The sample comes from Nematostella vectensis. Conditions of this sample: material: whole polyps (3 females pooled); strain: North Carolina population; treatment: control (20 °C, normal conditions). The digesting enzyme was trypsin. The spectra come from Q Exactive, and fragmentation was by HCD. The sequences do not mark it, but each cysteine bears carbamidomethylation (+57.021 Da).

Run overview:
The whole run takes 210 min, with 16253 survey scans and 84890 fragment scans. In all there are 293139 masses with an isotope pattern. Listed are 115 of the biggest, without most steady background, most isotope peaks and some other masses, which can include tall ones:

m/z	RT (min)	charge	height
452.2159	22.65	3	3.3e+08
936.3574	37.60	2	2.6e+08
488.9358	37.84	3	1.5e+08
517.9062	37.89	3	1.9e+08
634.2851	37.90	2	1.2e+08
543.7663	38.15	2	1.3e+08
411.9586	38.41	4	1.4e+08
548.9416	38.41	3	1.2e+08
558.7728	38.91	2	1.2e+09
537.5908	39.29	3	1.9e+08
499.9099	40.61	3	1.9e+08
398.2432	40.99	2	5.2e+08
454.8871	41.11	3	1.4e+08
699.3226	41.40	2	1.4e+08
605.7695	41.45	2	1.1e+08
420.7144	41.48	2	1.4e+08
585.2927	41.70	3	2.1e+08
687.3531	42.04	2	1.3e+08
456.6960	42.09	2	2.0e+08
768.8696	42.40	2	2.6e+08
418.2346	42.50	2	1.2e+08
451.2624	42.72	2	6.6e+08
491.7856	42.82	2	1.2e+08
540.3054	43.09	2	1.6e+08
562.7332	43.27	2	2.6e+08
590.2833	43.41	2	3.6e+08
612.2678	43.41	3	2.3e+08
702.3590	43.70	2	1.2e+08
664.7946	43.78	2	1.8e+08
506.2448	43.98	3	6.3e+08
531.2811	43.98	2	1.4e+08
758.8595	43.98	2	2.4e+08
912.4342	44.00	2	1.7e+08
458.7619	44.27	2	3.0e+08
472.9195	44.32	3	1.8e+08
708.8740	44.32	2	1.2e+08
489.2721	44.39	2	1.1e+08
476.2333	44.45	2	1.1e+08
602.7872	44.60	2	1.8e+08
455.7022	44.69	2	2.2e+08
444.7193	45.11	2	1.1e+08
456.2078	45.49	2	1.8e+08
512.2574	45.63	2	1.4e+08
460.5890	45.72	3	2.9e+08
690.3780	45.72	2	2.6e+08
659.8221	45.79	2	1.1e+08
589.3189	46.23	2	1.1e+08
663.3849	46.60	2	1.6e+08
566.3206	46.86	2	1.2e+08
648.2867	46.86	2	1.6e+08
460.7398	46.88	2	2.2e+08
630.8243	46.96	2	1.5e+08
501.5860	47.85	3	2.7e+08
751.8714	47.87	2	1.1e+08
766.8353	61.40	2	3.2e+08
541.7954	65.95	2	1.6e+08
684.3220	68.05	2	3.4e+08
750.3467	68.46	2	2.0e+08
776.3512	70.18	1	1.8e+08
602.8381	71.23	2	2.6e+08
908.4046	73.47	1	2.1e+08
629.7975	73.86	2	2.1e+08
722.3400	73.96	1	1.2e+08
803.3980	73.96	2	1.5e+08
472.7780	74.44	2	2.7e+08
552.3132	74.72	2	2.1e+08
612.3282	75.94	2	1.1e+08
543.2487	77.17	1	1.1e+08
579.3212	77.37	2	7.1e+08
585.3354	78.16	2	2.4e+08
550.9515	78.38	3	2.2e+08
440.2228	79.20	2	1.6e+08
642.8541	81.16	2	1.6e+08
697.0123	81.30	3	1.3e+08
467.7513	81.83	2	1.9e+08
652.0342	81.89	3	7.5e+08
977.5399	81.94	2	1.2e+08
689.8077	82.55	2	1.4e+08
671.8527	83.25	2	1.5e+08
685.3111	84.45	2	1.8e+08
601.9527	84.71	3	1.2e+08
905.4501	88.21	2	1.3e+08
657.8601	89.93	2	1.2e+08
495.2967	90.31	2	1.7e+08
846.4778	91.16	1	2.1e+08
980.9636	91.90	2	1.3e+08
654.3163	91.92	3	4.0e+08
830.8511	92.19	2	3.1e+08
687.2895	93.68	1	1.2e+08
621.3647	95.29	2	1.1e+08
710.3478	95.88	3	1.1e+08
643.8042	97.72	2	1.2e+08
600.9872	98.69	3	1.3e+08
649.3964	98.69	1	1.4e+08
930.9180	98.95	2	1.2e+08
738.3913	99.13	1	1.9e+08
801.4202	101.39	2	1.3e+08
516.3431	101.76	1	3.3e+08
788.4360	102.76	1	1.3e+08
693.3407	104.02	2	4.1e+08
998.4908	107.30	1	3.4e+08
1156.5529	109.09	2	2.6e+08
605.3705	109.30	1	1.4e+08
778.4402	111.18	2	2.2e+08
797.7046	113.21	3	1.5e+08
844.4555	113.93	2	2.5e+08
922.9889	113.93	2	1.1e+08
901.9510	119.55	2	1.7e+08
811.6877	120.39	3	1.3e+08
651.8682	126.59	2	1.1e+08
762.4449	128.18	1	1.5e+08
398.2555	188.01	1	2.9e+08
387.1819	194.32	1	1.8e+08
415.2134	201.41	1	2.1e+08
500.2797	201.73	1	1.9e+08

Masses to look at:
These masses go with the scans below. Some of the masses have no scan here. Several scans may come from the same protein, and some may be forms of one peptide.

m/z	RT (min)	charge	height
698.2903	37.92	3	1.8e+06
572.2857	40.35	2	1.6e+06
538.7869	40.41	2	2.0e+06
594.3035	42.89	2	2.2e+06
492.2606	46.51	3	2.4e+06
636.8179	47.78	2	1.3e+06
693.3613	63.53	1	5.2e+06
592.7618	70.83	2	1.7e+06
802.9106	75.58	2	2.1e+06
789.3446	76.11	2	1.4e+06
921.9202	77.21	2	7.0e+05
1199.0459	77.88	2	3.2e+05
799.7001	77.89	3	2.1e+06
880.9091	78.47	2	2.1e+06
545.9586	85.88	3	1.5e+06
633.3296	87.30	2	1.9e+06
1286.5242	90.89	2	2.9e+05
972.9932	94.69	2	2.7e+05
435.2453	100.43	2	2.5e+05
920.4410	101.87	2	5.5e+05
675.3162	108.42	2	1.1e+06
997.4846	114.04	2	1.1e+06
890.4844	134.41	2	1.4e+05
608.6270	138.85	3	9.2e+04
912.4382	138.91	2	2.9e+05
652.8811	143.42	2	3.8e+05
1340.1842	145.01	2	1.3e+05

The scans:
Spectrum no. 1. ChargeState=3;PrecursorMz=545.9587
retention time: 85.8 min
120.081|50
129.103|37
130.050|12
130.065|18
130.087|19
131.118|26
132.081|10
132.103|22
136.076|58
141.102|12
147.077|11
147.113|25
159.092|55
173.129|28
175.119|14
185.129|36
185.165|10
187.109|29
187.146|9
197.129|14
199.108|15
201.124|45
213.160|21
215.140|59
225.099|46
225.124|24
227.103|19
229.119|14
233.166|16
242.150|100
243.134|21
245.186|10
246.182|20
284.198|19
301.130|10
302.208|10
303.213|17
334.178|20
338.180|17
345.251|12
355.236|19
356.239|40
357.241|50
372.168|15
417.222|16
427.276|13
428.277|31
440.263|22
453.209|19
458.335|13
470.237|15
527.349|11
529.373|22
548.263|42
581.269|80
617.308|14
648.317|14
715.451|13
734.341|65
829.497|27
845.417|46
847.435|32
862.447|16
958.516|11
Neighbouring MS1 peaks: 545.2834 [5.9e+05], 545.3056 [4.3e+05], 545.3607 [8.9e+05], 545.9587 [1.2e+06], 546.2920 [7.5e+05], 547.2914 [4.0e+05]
Likeliest peptide: SHLDQPENWALVVK
Conf.: 99%
Runners-up: none close
From: Adenosine kinase (NEMVEDRAFT_v1g163941, A7RXR7)
Explained peaks: 129.103 (y1-H2O+) | 130.087 (y1-NH3+) | 147.113 (y1+) | 159.092 (imm. W) | 173.129 (y3++) | 225.099 (b2+) | 246.182 (y2+) | 284.198 (internal ALV) | 338.180 (b3+) | 345.251 (y3+) | 372.168 (internal NWA) | 453.209 (b4+) | 458.335 (y4+) | 529.373 (y5+) | 581.269 (b5+) | 715.451 (y6+) | 829.497 (y7+)

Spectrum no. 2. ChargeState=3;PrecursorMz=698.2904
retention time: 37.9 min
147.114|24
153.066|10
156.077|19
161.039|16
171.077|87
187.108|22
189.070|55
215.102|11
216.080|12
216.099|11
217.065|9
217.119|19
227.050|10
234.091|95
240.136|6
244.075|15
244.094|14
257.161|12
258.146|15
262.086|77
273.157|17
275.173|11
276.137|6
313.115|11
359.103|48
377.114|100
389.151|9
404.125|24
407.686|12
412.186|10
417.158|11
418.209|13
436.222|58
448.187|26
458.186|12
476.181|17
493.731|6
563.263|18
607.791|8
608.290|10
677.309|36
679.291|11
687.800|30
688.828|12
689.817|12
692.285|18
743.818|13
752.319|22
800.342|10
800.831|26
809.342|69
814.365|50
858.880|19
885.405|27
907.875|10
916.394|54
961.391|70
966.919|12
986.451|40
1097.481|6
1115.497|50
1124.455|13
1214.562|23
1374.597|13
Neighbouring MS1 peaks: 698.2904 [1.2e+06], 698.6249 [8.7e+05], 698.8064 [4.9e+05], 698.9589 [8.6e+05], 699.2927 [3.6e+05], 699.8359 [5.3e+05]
Likeliest peptide: CTDVNECVETAHNCQQK
Conf.: 99%
Runners-up: none close
From: Uncharacterized protein (NEMVEDRAFT_v1g209643, A7SBC1)
Explained peaks: 147.114 (y1+) | 187.108 (internal DV-CO) | 215.102 (internal DV) | 216.099 (internal NE-CO) | 234.091 (a2+) | 244.075 (b2-H2O+) | 244.094 (internal NE) | 257.161 (y2-H2O+) | 258.146 (y2-NH3+) | 262.086 (b2+) | 275.173 (y2+) | 359.103 (b3-H2O+) | 377.114 (b3+) | 389.151 (internal ECV) | 404.125 (internal NEC) | 407.686 (y6++) | 417.158 (internal CQQ) | 448.187 (a4+) | 476.181 (b4+) | 493.731 (y8++) | 563.263 (y4+) | 607.791 (y10++) | 608.290 (y10++ 13C) | 677.309 (y5+) | 679.291 (y11-NH3++) | 687.800 (y11++) | 692.285 (precursor-H2O+++) | 752.319 (y12++) | 800.342 (y13-H2O++) | 800.831 (y13-NH3++) | 809.342 (y13++) | 814.365 (y6+) | 858.880 (y14++) | 885.405 (y7+) | 907.875 (y15-NH3++) | 916.394 (y15++) | 966.919 (y16++) | 986.451 (y8+) | 1097.481 (y9-H2O+) | 1115.497 (y9+) | 1214.562 (y10+) | 1374.597 (y11+)

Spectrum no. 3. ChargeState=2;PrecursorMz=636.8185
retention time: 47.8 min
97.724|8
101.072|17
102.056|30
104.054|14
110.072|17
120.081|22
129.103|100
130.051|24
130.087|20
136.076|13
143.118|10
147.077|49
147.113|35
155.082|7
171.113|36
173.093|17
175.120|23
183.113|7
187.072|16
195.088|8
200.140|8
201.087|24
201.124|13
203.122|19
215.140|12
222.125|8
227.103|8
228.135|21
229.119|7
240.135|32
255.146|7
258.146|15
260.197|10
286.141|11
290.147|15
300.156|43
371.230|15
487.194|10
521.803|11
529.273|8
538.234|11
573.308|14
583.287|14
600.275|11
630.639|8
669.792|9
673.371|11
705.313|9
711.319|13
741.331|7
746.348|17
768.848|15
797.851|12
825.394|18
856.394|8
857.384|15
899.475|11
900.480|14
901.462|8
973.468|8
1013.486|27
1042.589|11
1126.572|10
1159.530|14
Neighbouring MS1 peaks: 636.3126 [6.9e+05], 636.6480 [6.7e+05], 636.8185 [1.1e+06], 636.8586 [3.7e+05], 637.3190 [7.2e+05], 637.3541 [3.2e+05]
Likeliest peptide: unidentified

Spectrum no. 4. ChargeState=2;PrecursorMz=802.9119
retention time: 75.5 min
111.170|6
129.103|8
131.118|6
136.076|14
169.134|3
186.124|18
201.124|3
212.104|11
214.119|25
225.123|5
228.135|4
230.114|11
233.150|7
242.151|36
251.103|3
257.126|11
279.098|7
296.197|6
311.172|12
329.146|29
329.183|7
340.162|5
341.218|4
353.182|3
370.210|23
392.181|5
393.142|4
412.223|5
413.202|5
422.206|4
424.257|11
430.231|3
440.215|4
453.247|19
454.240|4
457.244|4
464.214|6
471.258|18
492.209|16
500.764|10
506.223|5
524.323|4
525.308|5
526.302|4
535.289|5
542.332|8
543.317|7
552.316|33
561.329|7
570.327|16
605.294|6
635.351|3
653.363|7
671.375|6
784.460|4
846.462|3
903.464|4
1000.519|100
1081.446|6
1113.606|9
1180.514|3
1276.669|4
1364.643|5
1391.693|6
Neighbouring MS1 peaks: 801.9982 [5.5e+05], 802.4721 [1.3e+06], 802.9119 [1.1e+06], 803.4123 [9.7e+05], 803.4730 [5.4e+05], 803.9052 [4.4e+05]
Likeliest peptide: NVDYLPGGATQNSIR
Conf.: 85%
Runners-up: something else (confidence 15%)
From: Adenosine kinase (NEMVEDRAFT_v1g163941, A7RXR7)
Explained peaks: 136.076 (imm. Y) | 186.124 (a2+) | 212.104 (internal PGG) | 214.119 (b2+) | 230.114 (internal GAT) | 329.146 (b3+) | 392.181 (internal DYL) | 464.214 (a4+) | 492.209 (b4+) | 500.764 (y10++) | 605.294 (b5+) | 903.464 (y9+) | 1000.519 (y10+) | 1113.606 (y11+) | 1276.669 (y12+) | 1391.693 (y13+)

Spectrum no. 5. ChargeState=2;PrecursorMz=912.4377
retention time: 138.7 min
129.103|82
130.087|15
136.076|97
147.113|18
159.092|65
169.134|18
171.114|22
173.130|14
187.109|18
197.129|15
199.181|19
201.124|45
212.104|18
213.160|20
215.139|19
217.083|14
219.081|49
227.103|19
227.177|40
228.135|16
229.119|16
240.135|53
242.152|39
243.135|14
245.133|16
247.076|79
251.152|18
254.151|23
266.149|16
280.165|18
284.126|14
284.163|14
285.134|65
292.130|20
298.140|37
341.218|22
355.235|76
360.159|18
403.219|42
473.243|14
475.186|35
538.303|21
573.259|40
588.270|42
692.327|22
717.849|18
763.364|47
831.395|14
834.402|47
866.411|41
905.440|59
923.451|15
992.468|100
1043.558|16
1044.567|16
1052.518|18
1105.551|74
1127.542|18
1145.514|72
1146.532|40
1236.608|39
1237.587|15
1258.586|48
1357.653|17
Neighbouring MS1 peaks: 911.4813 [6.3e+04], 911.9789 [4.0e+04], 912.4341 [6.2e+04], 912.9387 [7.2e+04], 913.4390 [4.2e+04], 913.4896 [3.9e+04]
Likeliest peptide: DMLDLMLSAAANENTSK
Conf.: 99%
Runners-up: none close
From: Cytochrome P450 (NEMVEDRAFT_v1g129215, A7SRX7)
Explained peaks: 129.103 (y1-H2O+) | 130.087 (y1-NH3+) | 147.113 (y1+) | 219.081 (a2+) | 247.076 (b2+) | 360.159 (b3+) | 473.243 (internal MLDL) | 475.186 (b4+) | 588.270 (b5+) | 692.327 (y6+) | 763.364 (y7+) | 834.402 (y8+) | 905.440 (y9+) | 992.468 (y10+) | 1105.551 (y11+) | 1236.608 (y12+)

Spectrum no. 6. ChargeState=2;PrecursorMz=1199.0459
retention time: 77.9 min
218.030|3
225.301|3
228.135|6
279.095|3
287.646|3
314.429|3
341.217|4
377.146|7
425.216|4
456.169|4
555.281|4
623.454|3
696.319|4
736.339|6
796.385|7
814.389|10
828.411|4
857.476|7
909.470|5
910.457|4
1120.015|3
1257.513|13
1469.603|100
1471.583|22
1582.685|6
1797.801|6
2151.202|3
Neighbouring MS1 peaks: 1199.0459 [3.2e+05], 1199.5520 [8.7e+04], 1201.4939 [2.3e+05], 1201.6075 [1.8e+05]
Likeliest peptide: AVGIEENTIPDSSMTDSSHYSR picked at isotope +1
Conf.: 90%
Runners-up: none close
From: Uncharacterized protein (NEMVEDRAFT_v1g209643, A7SBC1)
Explained peaks: 228.135 (b3+) | 341.217 (b4+) | 425.216 (y3+) | 696.319 (b7-NH3+) | 736.339 (y6+) | 796.385 (b8-H2O+) | 814.389 (b8+) | 909.470 (b9-H2O+) | 910.457 (b9-NH3+) | 1257.513 (y11+) | 1469.603 (y13+) | 1582.685 (y14+)

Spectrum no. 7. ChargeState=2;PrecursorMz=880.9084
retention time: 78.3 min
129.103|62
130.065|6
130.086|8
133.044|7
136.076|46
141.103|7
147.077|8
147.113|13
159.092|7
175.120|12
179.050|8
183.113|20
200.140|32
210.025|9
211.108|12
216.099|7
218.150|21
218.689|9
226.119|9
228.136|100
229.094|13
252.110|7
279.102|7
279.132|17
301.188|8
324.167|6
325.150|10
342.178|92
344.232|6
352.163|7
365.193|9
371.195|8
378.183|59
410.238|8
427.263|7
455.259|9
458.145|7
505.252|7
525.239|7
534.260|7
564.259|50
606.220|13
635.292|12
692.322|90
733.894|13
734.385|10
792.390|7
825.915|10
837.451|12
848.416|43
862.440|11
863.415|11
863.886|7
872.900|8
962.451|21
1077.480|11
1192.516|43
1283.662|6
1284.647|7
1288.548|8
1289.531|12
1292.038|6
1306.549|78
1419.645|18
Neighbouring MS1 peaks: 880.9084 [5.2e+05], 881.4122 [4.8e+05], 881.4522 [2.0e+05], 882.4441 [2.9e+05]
Likeliest peptide: LNNLNDDNGVGAWCAK
Conf.: 99%
Runners-up: none close
From: Uncharacterized protein (NEMVEDRAFT_v1g209643, A7SBC1)
Explained peaks: 129.103 (y1-H2O+) | 130.086 (y1-NH3+) | 133.044 (imm. C(cam)) | 147.113 (y1+) | 159.092 (imm. W) | 200.140 (a2+) | 211.108 (b2-NH3+) | 218.150 (y2+) | 228.136 (b2+) | 229.094 (internal NN) | 324.167 (b3-H2O+) | 325.150 (b3-NH3+) | 342.178 (b3+) | 378.183 (y3+) | 455.259 (b4+) | 564.259 (y4+) | 635.292 (y5+) | 692.322 (y6+) | 848.416 (y8+) | 962.451 (y9+) | 1077.480 (y10+) | 1192.516 (y11+) | 1288.548 (y12-H2O+) | 1289.531 (y12-NH3+) | 1306.549 (y12+) | 1419.645 (y13+)

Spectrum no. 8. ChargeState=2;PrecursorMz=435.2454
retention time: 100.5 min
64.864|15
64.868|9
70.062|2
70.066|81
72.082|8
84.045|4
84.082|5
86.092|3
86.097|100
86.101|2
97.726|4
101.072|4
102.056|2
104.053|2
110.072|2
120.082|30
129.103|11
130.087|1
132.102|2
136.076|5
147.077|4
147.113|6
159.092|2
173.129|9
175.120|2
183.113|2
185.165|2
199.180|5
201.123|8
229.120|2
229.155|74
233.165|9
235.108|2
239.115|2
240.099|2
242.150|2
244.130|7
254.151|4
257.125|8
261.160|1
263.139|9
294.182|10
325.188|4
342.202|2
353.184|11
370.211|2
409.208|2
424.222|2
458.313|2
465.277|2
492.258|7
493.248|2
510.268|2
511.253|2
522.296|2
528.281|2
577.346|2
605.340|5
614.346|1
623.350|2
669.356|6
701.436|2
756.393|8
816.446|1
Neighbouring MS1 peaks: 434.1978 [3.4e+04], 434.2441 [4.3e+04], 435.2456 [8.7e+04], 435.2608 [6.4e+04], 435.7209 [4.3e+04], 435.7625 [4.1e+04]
Likeliest peptide: LSFIDFK
Conf.: 99%
Runners-up: none close
From: Inositol polyphosphate-related phosphatase domain-containing protein (NEMVEDRAFT_v1g248701, A7T4D0)
Explained peaks: 84.082 (imm. K-NH3) | 86.097 (imm. L/I) | 120.082 (imm. F) | 129.103 (y1-H2O+) | 130.087 (y1-NH3+) | 147.113 (y1+) | 173.129 (a2+) | 183.113 (b2-H2O+) | 201.123 (b2+) | 294.182 (y2+) | 409.208 (y3+) | 522.296 (y4+) | 669.356 (y5+) | 756.393 (y6+)

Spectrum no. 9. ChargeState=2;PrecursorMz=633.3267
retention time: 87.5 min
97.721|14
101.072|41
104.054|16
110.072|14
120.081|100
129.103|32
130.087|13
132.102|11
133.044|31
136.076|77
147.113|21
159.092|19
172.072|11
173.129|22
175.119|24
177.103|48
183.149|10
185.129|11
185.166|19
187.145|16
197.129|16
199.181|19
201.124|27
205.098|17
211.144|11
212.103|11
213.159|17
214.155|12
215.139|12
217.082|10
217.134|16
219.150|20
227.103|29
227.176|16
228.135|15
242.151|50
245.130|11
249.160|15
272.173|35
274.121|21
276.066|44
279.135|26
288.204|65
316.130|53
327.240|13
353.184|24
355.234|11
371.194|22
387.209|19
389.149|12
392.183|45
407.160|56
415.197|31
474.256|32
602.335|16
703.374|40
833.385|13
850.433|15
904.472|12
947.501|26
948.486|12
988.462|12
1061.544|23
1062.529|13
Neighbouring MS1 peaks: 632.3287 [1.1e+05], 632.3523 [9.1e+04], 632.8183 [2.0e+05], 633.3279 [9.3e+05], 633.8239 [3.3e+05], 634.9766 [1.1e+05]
Likeliest peptide: GFGGPFTQADIR
Conf.: 90%
Runners-up: none close
From: Uncharacterized protein (NEMVEDRAFT_v1g209643, A7SBC1)
Explained peaks: 101.072 (imm. Q) | 120.081 (imm. F) | 175.119 (y1+) | 177.103 (a2+) | 205.098 (b2+) | 212.103 (internal GGP) | 288.204 (y2+) | 474.256 (y8++) | 602.335 (y5+) | 703.374 (y6+) | 850.433 (y7+) | 947.501 (y8+) | 1061.544 (y10+)

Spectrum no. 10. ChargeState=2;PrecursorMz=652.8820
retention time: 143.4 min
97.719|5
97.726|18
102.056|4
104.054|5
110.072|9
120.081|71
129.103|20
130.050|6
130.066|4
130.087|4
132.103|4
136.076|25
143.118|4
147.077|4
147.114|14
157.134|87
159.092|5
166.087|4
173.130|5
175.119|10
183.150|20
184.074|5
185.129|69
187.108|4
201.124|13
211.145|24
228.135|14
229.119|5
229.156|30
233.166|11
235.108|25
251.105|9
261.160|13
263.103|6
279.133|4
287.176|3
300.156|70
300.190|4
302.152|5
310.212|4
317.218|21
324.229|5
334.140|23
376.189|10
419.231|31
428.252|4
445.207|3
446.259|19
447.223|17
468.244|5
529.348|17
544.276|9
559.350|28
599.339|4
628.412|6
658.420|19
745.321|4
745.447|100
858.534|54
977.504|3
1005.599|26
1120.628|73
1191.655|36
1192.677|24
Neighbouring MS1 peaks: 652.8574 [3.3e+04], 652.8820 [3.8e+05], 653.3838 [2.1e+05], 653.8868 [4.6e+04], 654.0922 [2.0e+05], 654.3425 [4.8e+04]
Likeliest peptide: IADFLSVLEGLK
Conf.: 99%
Runners-up: none close
From: DNA mismatch repair protein MutS-like N-terminal domain-containing protein (NEMVEDRAFT_v1g223231, A7T736)
Explained peaks: 102.056 (imm. E) | 120.081 (imm. F) | 129.103 (y1-H2O+) | 130.087 (y1-NH3+) | 147.114 (y1+) | 157.134 (a2+) | 173.130 (internal LS-CO) | 185.129 (b2+) | 187.108 (internal SV) | 201.124 (internal LS) | 233.166 (internal FL-CO) | 235.108 (internal DF-CO) | 261.160 (internal FL) | 263.103 (internal DF) | 300.156 (b3+) | 300.190 (y3-NH3+) | 317.218 (y3+) | 334.140 (internal ADF) | 376.189 (internal DFL) | 419.231 (a4+) | 428.252 (y4-H2O+) | 446.259 (y4+) | 447.223 (b4+) | 559.350 (y5+) | 658.420 (y6+) | 745.447 (y7+) | 858.534 (y8+) | 1005.599 (y9+) | 1120.628 (y10+) | 1191.655 (y11+)

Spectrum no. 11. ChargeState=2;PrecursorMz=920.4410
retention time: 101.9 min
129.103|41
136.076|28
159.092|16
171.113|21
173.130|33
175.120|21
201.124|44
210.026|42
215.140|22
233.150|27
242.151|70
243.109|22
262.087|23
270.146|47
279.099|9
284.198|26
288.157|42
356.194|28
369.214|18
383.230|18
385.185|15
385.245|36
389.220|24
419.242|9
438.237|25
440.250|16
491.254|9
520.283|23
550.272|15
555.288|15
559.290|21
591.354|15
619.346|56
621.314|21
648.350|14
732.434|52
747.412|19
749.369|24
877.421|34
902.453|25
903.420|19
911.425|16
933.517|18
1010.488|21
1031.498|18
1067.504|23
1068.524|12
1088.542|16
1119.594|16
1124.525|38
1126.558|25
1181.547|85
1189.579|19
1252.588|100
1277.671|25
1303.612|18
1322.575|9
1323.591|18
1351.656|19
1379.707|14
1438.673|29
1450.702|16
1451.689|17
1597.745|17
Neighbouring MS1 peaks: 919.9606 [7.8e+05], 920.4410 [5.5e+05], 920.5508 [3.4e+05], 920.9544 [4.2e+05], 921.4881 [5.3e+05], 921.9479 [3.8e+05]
Likeliest peptide: TCEATGTWSVVQTPFR
Conf.: 90%
Runners-up: none close
From: Uncharacterized protein (NEMVEDRAFT_v1g209643, A7SBC1)
Explained peaks: 159.092 (imm. W) | 175.120 (y1+) | 262.087 (b2+) | 419.242 (y3+) | 520.283 (y4+) | 648.350 (y5+) | 747.412 (y6+) | 911.425 (precursor-H2O++) | 933.517 (y8+) | 1119.594 (y9+) | 1277.671 (y11+)

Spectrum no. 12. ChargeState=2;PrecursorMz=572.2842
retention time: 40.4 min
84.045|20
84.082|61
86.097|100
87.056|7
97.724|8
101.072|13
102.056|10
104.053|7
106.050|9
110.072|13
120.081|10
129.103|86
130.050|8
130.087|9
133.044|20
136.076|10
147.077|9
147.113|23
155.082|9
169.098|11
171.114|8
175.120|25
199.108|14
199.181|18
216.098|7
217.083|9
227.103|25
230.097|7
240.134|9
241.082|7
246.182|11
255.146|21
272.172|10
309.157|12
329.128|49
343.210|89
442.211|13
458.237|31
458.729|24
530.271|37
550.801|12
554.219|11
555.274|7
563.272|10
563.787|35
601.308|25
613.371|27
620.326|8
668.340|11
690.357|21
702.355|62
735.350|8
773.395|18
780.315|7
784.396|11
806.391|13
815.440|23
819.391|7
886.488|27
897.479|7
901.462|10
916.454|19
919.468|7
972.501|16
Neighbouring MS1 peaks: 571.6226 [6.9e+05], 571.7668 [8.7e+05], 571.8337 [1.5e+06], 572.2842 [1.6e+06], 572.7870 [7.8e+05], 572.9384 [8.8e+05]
Likeliest peptide: CPALTAPSNGR
Conf.: 99%
Runners-up: none close
From: Uncharacterized protein (NEMVEDRAFT_v1g209643, A7SBC1)
Explained peaks: 86.097 (imm. L/I) | 87.056 (imm. N) | 133.044 (a1+) | 175.120 (y1+) | 230.097 (a2+) | 329.128 (b3+) | 442.211 (b4+) | 530.271 (y5+) | 601.308 (y6+) | 702.355 (y7+) | 815.440 (y8+)

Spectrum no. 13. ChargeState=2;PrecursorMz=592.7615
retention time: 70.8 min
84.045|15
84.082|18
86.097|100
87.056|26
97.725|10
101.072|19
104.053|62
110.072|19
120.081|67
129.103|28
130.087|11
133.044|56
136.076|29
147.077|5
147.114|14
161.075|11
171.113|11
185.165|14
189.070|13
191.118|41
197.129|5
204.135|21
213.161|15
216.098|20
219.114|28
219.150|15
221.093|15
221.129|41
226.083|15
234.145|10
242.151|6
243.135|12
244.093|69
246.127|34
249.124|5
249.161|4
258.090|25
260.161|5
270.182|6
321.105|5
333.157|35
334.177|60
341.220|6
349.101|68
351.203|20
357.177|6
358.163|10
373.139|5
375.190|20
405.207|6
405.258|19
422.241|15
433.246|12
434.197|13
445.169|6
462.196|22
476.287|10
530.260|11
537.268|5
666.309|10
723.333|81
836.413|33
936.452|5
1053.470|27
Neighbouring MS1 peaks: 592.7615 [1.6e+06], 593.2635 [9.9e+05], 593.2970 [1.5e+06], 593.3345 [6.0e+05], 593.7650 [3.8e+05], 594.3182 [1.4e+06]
Likeliest peptide: MGCIGEDAFGK
Conf.: 99%
Runners-up: none close
From: Adenosine kinase (NEMVEDRAFT_v1g163941, A7RXR7)
Explained peaks: 84.045 (imm. E-H2O) | 84.082 (imm. K-NH3) | 86.097 (imm. L/I) | 104.053 (imm. M) | 120.081 (imm. F) | 129.103 (y1-H2O+) | 130.087 (y1-NH3+) | 133.044 (imm. C(cam)) | 147.114 (y1+) | 161.075 (a2+) | 171.113 (internal IG) | 189.070 (b2+) | 191.118 (internal AF-CO) | 204.135 (y2+) | 219.114 (internal AF) | 321.105 (a3+) | 334.177 (y3-NH3+) | 349.101 (b3+) | 351.203 (y3+) | 373.139 (internal GEDA) | 422.241 (y4+) | 537.268 (y5+) | 666.309 (y6+) | 723.333 (y7+) | 836.413 (y8+) | 1053.470 (y10+)

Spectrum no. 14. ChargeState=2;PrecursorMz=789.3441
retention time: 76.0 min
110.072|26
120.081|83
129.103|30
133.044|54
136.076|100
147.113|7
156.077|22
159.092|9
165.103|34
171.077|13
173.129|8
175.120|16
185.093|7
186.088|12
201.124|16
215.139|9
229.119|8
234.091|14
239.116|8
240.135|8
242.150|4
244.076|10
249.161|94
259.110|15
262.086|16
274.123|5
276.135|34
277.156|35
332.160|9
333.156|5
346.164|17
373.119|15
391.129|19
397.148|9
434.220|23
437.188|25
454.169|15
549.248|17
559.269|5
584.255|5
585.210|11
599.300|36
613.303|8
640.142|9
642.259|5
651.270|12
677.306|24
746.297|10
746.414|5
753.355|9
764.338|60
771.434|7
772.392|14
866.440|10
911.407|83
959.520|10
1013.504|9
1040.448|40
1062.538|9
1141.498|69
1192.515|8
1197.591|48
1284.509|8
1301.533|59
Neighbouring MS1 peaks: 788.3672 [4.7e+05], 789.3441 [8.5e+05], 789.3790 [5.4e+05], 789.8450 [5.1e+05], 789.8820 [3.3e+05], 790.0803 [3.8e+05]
Likeliest peptide: YLCTEFSQDCVR
Conf.: 99%
Runners-up: none close
From: DUF3456 domain-containing protein (NEMVEDRAFT_v1g240423, A7RSQ2)
Explained peaks: 120.081 (imm. F) | 133.044 (imm. C(cam)) | 136.076 (imm. Y) | 175.120 (y1+) | 234.091 (internal CT-CO) | 244.076 (internal CT-H2O) | 249.161 (a2+) | 262.086 (internal CT) | 274.123 (internal LC) | 277.156 (b2+) | 373.119 (internal CTE-H2O) | 391.129 (internal CTE) | 434.220 (y3+) | 437.188 (b3+) | 549.248 (y4+) | 642.259 (y10-H2O++) | 651.270 (y10++) | 677.306 (y5+) | 764.338 (y6+) | 911.407 (y7+) | 1040.448 (y8+) | 1141.498 (y9+) | 1284.509 (y10-NH3+) | 1301.533 (y10+)

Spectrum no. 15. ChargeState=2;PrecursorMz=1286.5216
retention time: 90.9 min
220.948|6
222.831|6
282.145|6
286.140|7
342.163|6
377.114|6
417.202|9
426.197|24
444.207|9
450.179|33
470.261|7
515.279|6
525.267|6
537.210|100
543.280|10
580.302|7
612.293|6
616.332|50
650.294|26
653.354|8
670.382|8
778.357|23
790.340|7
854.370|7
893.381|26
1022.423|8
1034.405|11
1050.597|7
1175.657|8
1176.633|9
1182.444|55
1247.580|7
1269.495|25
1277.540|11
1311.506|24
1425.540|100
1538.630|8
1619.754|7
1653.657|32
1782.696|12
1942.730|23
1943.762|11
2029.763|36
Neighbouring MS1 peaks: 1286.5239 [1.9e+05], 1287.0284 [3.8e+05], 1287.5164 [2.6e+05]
Likeliest peptide: VSADGLSCEDINECEDQLSCDR
Conf.: 99%
Runners-up: none close
From: Uncharacterized protein (NEMVEDRAFT_v1g209643, A7SBC1)
Explained peaks: 286.140 (internal DGL) | 377.114 (internal SCE) | 444.207 (internal DQLS) | 450.179 (y3+) | 525.267 (b6-H2O+) | 537.210 (y4+) | 543.280 (b6+) | 650.294 (y5+) | 778.357 (y6+) | 790.340 (b8+) | 893.381 (y7+) | 1022.423 (y8+) | 1034.405 (b10+) | 1182.444 (y9+) | 1311.506 (y10+) | 1425.540 (y11+) | 1538.630 (y12+) | 1653.657 (y13+) | 1782.696 (y14+) | 1942.730 (y15+) | 2029.763 (y16+)

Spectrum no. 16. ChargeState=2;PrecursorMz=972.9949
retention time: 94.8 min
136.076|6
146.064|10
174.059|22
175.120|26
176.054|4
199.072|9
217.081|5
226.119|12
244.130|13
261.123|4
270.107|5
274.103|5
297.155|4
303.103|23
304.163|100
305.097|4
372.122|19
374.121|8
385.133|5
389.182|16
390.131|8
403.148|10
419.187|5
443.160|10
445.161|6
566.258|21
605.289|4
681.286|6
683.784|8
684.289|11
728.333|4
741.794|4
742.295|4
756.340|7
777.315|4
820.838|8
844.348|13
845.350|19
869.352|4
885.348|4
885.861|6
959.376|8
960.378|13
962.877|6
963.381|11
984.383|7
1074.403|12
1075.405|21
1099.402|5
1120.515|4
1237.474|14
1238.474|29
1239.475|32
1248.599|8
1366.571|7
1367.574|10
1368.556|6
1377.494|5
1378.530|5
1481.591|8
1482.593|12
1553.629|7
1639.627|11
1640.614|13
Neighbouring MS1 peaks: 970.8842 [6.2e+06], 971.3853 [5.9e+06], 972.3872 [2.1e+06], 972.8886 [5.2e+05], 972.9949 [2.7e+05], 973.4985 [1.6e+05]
Likeliest peptide: GGQELLVGAGDGTVAVVDCK
Conf.: 60%
Runners-up: SEIMRISHEQQAMKEK (confidence 10%); something else (confidence 30%)
More than one sequence is compatible with the scan.
From: Cilia- and flagella-associated protein 52 (NEMVEDRAFT_v1g84810, A7RKM0), if the peptide is right
Explained peaks, assuming the first: 1120.515 (y11+) | 1248.599 (y13+)

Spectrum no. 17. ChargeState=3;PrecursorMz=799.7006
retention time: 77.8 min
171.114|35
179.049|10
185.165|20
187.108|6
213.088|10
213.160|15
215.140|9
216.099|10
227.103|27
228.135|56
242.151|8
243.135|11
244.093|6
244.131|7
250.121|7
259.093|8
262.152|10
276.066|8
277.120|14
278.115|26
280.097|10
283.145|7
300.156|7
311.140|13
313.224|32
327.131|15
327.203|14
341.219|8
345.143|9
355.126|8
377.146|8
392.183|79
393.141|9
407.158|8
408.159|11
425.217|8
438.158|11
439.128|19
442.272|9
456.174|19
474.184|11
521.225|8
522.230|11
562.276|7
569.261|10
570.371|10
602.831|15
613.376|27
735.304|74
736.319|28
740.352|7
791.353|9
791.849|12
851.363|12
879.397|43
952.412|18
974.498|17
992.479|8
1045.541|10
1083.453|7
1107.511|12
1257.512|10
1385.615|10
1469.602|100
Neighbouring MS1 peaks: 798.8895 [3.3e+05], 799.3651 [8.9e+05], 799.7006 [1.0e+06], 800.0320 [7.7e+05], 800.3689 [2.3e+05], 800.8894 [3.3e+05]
Likeliest peptide: AVGIEENTIPDSSMTDSSHYSR picked at isotope +1
Conf.: 98%
Runners-up: none close
From: Uncharacterized protein (NEMVEDRAFT_v1g209643, A7SBC1)
Explained peaks: 171.114 (b2+) | 228.135 (b3+) | 262.152 (y2+) | 300.156 (internal GIE) | 313.224 (a4+) | 327.131 (internal ENT-H2O) | 341.219 (b4+) | 345.143 (internal ENT) | 407.158 (internal SSMT) | 425.217 (y3+) | 474.184 (internal EENT) | 562.276 (y4+) | 735.304 (y13++) | 791.849 (y14++) | 851.363 (y7+) | 952.412 (y8+) | 1083.453 (y9+) | 1257.512 (y11+) | 1469.602 (y13+)

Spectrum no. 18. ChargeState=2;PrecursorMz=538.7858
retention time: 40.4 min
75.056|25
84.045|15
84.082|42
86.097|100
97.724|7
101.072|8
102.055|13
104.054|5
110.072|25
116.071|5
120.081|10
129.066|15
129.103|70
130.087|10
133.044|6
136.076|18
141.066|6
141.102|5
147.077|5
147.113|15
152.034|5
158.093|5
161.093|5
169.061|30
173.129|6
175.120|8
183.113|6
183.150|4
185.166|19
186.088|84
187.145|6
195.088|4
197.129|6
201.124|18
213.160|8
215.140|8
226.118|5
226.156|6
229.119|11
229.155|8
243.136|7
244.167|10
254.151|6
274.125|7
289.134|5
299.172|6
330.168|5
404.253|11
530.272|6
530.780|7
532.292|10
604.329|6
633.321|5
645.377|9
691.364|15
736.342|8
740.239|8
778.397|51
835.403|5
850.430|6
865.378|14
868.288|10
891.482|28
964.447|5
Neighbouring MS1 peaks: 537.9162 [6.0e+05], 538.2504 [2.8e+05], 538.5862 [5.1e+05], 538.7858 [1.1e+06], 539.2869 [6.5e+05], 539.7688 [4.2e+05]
Likeliest peptide: GQISSAEGSLK
Conf.: 99%
Runners-up: none close
From: Uncharacterized protein (NEMVEDRAFT_v1g209643, A7SBC1)
Explained peaks: 84.045 (imm. E-H2O) | 84.082 (imm. K-NH3) | 86.097 (imm. L/I) | 101.072 (imm. Q) | 102.055 (imm. E) | 129.103 (y1-H2O+) | 130.087 (y1-NH3+) | 147.113 (y1+) | 158.093 (a2+) | 169.061 (b2-NH3+) | 173.129 (internal IS-CO) | 183.113 (internal IS-H2O) | 186.088 (b2+) | 201.124 (internal IS) | 299.172 (b3+) | 404.253 (y4+) | 530.272 (precursor-NH3++) | 604.329 (y6+) | 691.364 (y7+) | 778.397 (y8+) | 891.482 (y9+)

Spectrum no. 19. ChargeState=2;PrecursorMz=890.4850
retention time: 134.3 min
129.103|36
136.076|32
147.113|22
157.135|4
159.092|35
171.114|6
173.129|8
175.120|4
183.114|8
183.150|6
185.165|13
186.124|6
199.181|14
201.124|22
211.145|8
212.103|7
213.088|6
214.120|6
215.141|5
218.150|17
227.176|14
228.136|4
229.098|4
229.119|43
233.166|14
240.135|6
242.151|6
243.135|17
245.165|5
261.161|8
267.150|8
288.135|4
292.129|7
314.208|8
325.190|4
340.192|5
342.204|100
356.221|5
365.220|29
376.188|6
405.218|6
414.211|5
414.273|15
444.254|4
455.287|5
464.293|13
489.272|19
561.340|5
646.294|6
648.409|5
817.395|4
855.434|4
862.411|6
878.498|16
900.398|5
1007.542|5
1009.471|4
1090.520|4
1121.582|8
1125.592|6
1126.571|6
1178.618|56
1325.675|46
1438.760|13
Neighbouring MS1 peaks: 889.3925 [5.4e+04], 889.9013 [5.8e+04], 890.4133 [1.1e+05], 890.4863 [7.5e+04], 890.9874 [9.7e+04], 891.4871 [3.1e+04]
Likeliest peptide: IDILFGNETEALVFAK
Conf.: 99%
Runners-up: none close
From: Adenosine kinase (NEMVEDRAFT_v1g163941, A7RXR7)
Explained peaks: 129.103 (y1-H2O+) | 147.113 (y1+) | 199.181 (internal IL-CO) | 201.124 (a2+) | 218.150 (y2+) | 227.176 (internal IL) | 229.119 (b2+) | 233.166 (internal LF-CO) | 261.161 (internal LF) | 314.208 (a3+) | 342.204 (b3+) | 365.220 (y3+) | 455.287 (b4+) | 464.293 (y4+) | 489.272 (internal DILF) | 648.409 (y6+) | 878.498 (y8+) | 1007.542 (y9+) | 1121.582 (y10+) | 1178.618 (y11+) | 1325.675 (y12+) | 1438.760 (y13+)

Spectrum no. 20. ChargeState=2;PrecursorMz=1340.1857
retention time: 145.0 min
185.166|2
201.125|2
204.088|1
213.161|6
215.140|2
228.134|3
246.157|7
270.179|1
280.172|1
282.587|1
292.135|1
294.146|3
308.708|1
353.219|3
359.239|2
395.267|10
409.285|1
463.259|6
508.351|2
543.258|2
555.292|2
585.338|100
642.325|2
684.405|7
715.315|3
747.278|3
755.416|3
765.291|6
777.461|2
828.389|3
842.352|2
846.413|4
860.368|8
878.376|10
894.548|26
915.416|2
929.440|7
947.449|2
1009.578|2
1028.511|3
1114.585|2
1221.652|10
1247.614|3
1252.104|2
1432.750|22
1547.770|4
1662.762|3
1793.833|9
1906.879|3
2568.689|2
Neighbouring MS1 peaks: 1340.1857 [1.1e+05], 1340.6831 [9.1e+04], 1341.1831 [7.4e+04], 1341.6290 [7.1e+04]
Likeliest peptide: VLLSICSLMDDPNPDDPLVPEIAR
Conf.: 90%
Runners-up: none close
From: E2 ubiquitin-conjugating enzyme (NEMVEDRAFT_v1g236730, A7RXR8)
Explained peaks: 185.166 (a2+) | 201.125 (internal LS) | 213.161 (b2+) | 246.157 (y2+) | 359.239 (y3+) | 395.267 (b4-H2O+) | 508.351 (b5-H2O+) | 585.338 (y5+) | 684.405 (y6+) | 755.416 (b7-H2O+) | 894.548 (y8+) | 1009.578 (y9+) | 1114.585 (b10-H2O+) | 1221.652 (y11+) | 1247.614 (b11+) | 1432.750 (y13+) | 1547.770 (y14+) | 1793.833 (y16+)

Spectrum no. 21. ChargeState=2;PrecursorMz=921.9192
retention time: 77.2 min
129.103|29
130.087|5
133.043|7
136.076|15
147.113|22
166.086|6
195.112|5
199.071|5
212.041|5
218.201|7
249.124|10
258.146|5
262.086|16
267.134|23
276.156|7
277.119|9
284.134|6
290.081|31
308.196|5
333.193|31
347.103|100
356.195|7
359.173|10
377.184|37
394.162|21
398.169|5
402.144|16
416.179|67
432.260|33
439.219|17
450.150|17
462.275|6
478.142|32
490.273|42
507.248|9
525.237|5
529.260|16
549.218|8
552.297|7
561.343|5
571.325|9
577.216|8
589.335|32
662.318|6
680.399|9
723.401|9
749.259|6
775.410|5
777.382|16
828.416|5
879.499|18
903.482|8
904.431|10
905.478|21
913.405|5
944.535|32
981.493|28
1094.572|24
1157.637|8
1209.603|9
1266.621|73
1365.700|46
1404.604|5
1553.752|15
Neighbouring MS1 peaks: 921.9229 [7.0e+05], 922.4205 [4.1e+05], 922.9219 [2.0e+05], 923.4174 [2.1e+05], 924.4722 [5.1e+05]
Likeliest peptide: CEGMVGDIGEDKLYEK
Conf.: 99%
Runners-up: none close
From: DUF3456 domain-containing protein (NEMVEDRAFT_v1g240423, A7RSQ2)
Explained peaks: 129.103 (y1-H2O+) | 130.087 (y1-NH3+) | 133.043 (a1+) | 136.076 (imm. Y) | 147.113 (y1+) | 258.146 (y2-H2O+) | 262.086 (a2+) | 276.156 (y2+) | 290.081 (b2+) | 347.103 (b3+) | 439.219 (y3+) | 450.150 (a4+) | 478.142 (b4+) | 549.218 (a5+) | 552.297 (y4+) | 577.216 (b5+) | 680.399 (y5+) | 749.259 (b7+) | 777.382 (y14++) | 913.405 (precursor-NH3++) | 981.493 (y8+) | 1094.572 (y9+) | 1209.603 (y10+) | 1266.621 (y11+) | 1365.700 (y12+) | 1404.604 (b13+) | 1553.752 (y14+)

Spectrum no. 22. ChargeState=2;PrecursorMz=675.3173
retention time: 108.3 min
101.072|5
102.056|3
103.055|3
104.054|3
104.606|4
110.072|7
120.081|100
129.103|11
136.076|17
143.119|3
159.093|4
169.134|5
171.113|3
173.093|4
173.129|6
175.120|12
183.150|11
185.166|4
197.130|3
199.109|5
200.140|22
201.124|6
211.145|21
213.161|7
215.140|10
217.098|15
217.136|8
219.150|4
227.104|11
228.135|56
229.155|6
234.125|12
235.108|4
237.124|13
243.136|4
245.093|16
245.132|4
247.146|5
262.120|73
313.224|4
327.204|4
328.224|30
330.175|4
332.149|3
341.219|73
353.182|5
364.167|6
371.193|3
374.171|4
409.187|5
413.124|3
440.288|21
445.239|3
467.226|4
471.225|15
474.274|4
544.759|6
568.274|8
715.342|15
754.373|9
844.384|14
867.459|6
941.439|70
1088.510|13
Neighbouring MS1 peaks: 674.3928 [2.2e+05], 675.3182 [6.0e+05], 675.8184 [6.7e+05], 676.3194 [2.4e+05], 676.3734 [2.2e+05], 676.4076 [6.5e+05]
Likeliest peptide: FNFPEFTYER
Conf.: 99%
Runners-up: none close
From: Cilia- and flagella-associated protein 52 (NEMVEDRAFT_v1g84810, A7RKM0)
Explained peaks: 102.056 (imm. E) | 120.081 (imm. F) | 136.076 (imm. Y) | 175.120 (y1+) | 199.109 (internal PE-CO) | 227.104 (internal PE) | 234.125 (a2+) | 245.093 (b2-NH3+) | 262.120 (b2+) | 374.171 (internal FPE) | 409.187 (b3+) | 467.226 (y3+) | 471.225 (y7++) | 544.759 (y8++) | 568.274 (y4+) | 715.342 (y5+) | 844.384 (y6+) | 941.439 (y7+) | 1088.510 (y8+)

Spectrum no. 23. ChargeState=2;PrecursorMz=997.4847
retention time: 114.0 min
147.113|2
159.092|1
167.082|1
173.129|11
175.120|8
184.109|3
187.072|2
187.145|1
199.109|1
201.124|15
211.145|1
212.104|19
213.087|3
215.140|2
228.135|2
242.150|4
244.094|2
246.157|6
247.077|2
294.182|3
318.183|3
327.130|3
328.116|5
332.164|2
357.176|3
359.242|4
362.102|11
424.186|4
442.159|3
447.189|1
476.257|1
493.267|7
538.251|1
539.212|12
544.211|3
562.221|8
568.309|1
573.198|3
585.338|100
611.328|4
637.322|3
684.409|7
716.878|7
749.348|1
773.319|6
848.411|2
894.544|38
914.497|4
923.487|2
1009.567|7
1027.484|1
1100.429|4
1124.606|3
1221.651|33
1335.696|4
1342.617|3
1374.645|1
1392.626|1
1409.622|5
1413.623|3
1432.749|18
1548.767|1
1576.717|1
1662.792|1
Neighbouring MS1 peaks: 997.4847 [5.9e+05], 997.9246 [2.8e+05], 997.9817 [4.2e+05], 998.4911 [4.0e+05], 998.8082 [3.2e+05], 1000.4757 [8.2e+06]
Compared with scan 20, this peptide measures about 685.40 Da lighter. The peaks in common include that scan's y2+, y3+, y5+, y6+, y8+, y9+, y11+ and y13+. Shifted by that mass: that scan's b11+ to 562.221 (b5+ here).
Likeliest peptide: SLMDDPNPDDPLVPEIAR
Conf.: 99%
Runners-up: none close
From: E2 ubiquitin-conjugating enzyme (NEMVEDRAFT_v1g236730, A7RXR8)
Explained peaks: 173.129 (a2+) | 175.120 (y1+) | 184.109 (internal PN-CO) | 201.124 (b2+) | 211.145 (internal PL) | 212.104 (internal PN) | 213.087 (internal DP) | 246.157 (y2+) | 247.077 (internal MD) | 327.130 (internal DPN) | 328.116 (internal DDP) | 332.164 (b3+) | 359.242 (y3+) | 362.102 (internal MDD) | 424.186 (internal DPNP) | 442.159 (internal DDPN) | 447.189 (b4+) | 538.251 (internal PDDPL) | 539.212 (internal PNPDD) | 544.211 (b5-H2O+) | 562.221 (b5+) | 568.309 (y5-NH3+) | 585.338 (y5+) | 611.328 (y11++) | 637.322 (internal PDDPLV) | 684.409 (y6+) | 716.878 (y13++) | 773.319 (b7+) | 894.544 (y8+) | 1009.567 (y9+) | 1100.429 (b10+) | 1124.606 (y10+) | 1221.651 (y11+) | 1335.696 (y12+) | 1409.622 (b13+) | 1432.749 (y13+) | 1662.792 (y15+)

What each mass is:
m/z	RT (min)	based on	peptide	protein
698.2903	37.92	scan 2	CTDVNECVETAHNCQQK	Uncharacterized protein (A7SBC1)
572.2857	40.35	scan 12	CPALTAPSNGR	Uncharacterized protein (A7SBC1)
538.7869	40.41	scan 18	GQISSAEGSLK	Uncharacterized protein (A7SBC1)
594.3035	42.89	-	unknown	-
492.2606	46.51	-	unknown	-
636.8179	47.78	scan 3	unknown	-
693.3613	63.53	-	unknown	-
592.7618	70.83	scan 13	MGCIGEDAFGK	Adenosine kinase (A7RXR7)
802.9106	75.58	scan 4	NVDYLPGGATQNSIR	Adenosine kinase (A7RXR7)
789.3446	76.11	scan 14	YLCTEFSQDCVR	DUF3456 domain-containing protein (A7RSQ2)
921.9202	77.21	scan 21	CEGMVGDIGEDKLYEK	DUF3456 domain-containing protein (A7RSQ2)
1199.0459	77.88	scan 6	AVGIEENTIPDSSMTDSSHYSR picked at isotope +1	Uncharacterized protein (A7SBC1)
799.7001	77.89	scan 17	AVGIEENTIPDSSMTDSSHYSR picked at isotope +1	Uncharacterized protein (A7SBC1)
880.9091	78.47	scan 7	LNNLNDDNGVGAWCAK	Uncharacterized protein (A7SBC1)
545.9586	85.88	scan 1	SHLDQPENWALVVK	Adenosine kinase (A7RXR7)
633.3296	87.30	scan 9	GFGGPFTQADIR	Uncharacterized protein (A7SBC1)
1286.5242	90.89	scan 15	VSADGLSCEDINECEDQLSCDR	Uncharacterized protein (A7SBC1)
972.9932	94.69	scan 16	GGQELLVGAGDGTVAVVDCK (uncertain)	Cilia- and flagella-associated protein 52 (A7RKM0), if the peptide is right
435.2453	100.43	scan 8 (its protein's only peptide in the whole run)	LSFIDFK	Inositol polyphosphate-related phosphatase domain-containing protein (A7T4D0) (rests on one peptide)
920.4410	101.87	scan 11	TCEATGTWSVVQTPFR	Uncharacterized protein (A7SBC1)
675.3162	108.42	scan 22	FNFPEFTYER	Cilia- and flagella-associated protein 52 (A7RKM0)
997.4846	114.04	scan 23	SLMDDPNPDDPLVPEIAR	E2 ubiquitin-conjugating enzyme (A7RXR8)
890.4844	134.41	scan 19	IDILFGNETEALVFAK	Adenosine kinase (A7RXR7)
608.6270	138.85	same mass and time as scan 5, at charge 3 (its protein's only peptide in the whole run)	DMLDLMLSAAANENTSK	Cytochrome P450 (A7SRX7) (rests on one peptide)
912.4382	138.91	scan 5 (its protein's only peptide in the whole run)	DMLDLMLSAAANENTSK	Cytochrome P450 (A7SRX7) (rests on one peptide)
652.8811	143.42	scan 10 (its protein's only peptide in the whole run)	IADFLSVLEGLK	DNA mismatch repair protein MutS-like N-terminal domain-containing protein (A7T736) (rests on one peptide)
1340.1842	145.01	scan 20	VLLSICSLMDDPNPDDPLVPEIAR	E2 ubiquitin-conjugating enzyme (A7RXR8)

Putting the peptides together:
- Scans 1, 4, 13 and 19: 4 peptides of Adenosine kinase (NEMVEDRAFT_v1g163941, A7RXR7). These scans cover residues 65-79, 95-105, 155-168 and 224-239 of its 352 residues.
- Scans 2, 6, 7, 9, 11, 12, 15, 17 and 18: 8 peptides of Uncharacterized protein (NEMVEDRAFT_v1g209643, A7SBC1). These scans cover residues 25-46, 55-70, 191-212, 242-258, 448-458, 492-507, 833-843 and 907-918 of its 1015 residues.
- Scans 14 and 21: 2 peptides of DUF3456 domain-containing protein (NEMVEDRAFT_v1g240423, A7RSQ2). These scans cover residues 154-169 and 179-190 of its 214 residues.
- Scans 20 and 23: 2 peptides of E2 ubiquitin-conjugating enzyme (NEMVEDRAFT_v1g236730, A7RXR8). These scans cover residues 102-125 of its 147 residues.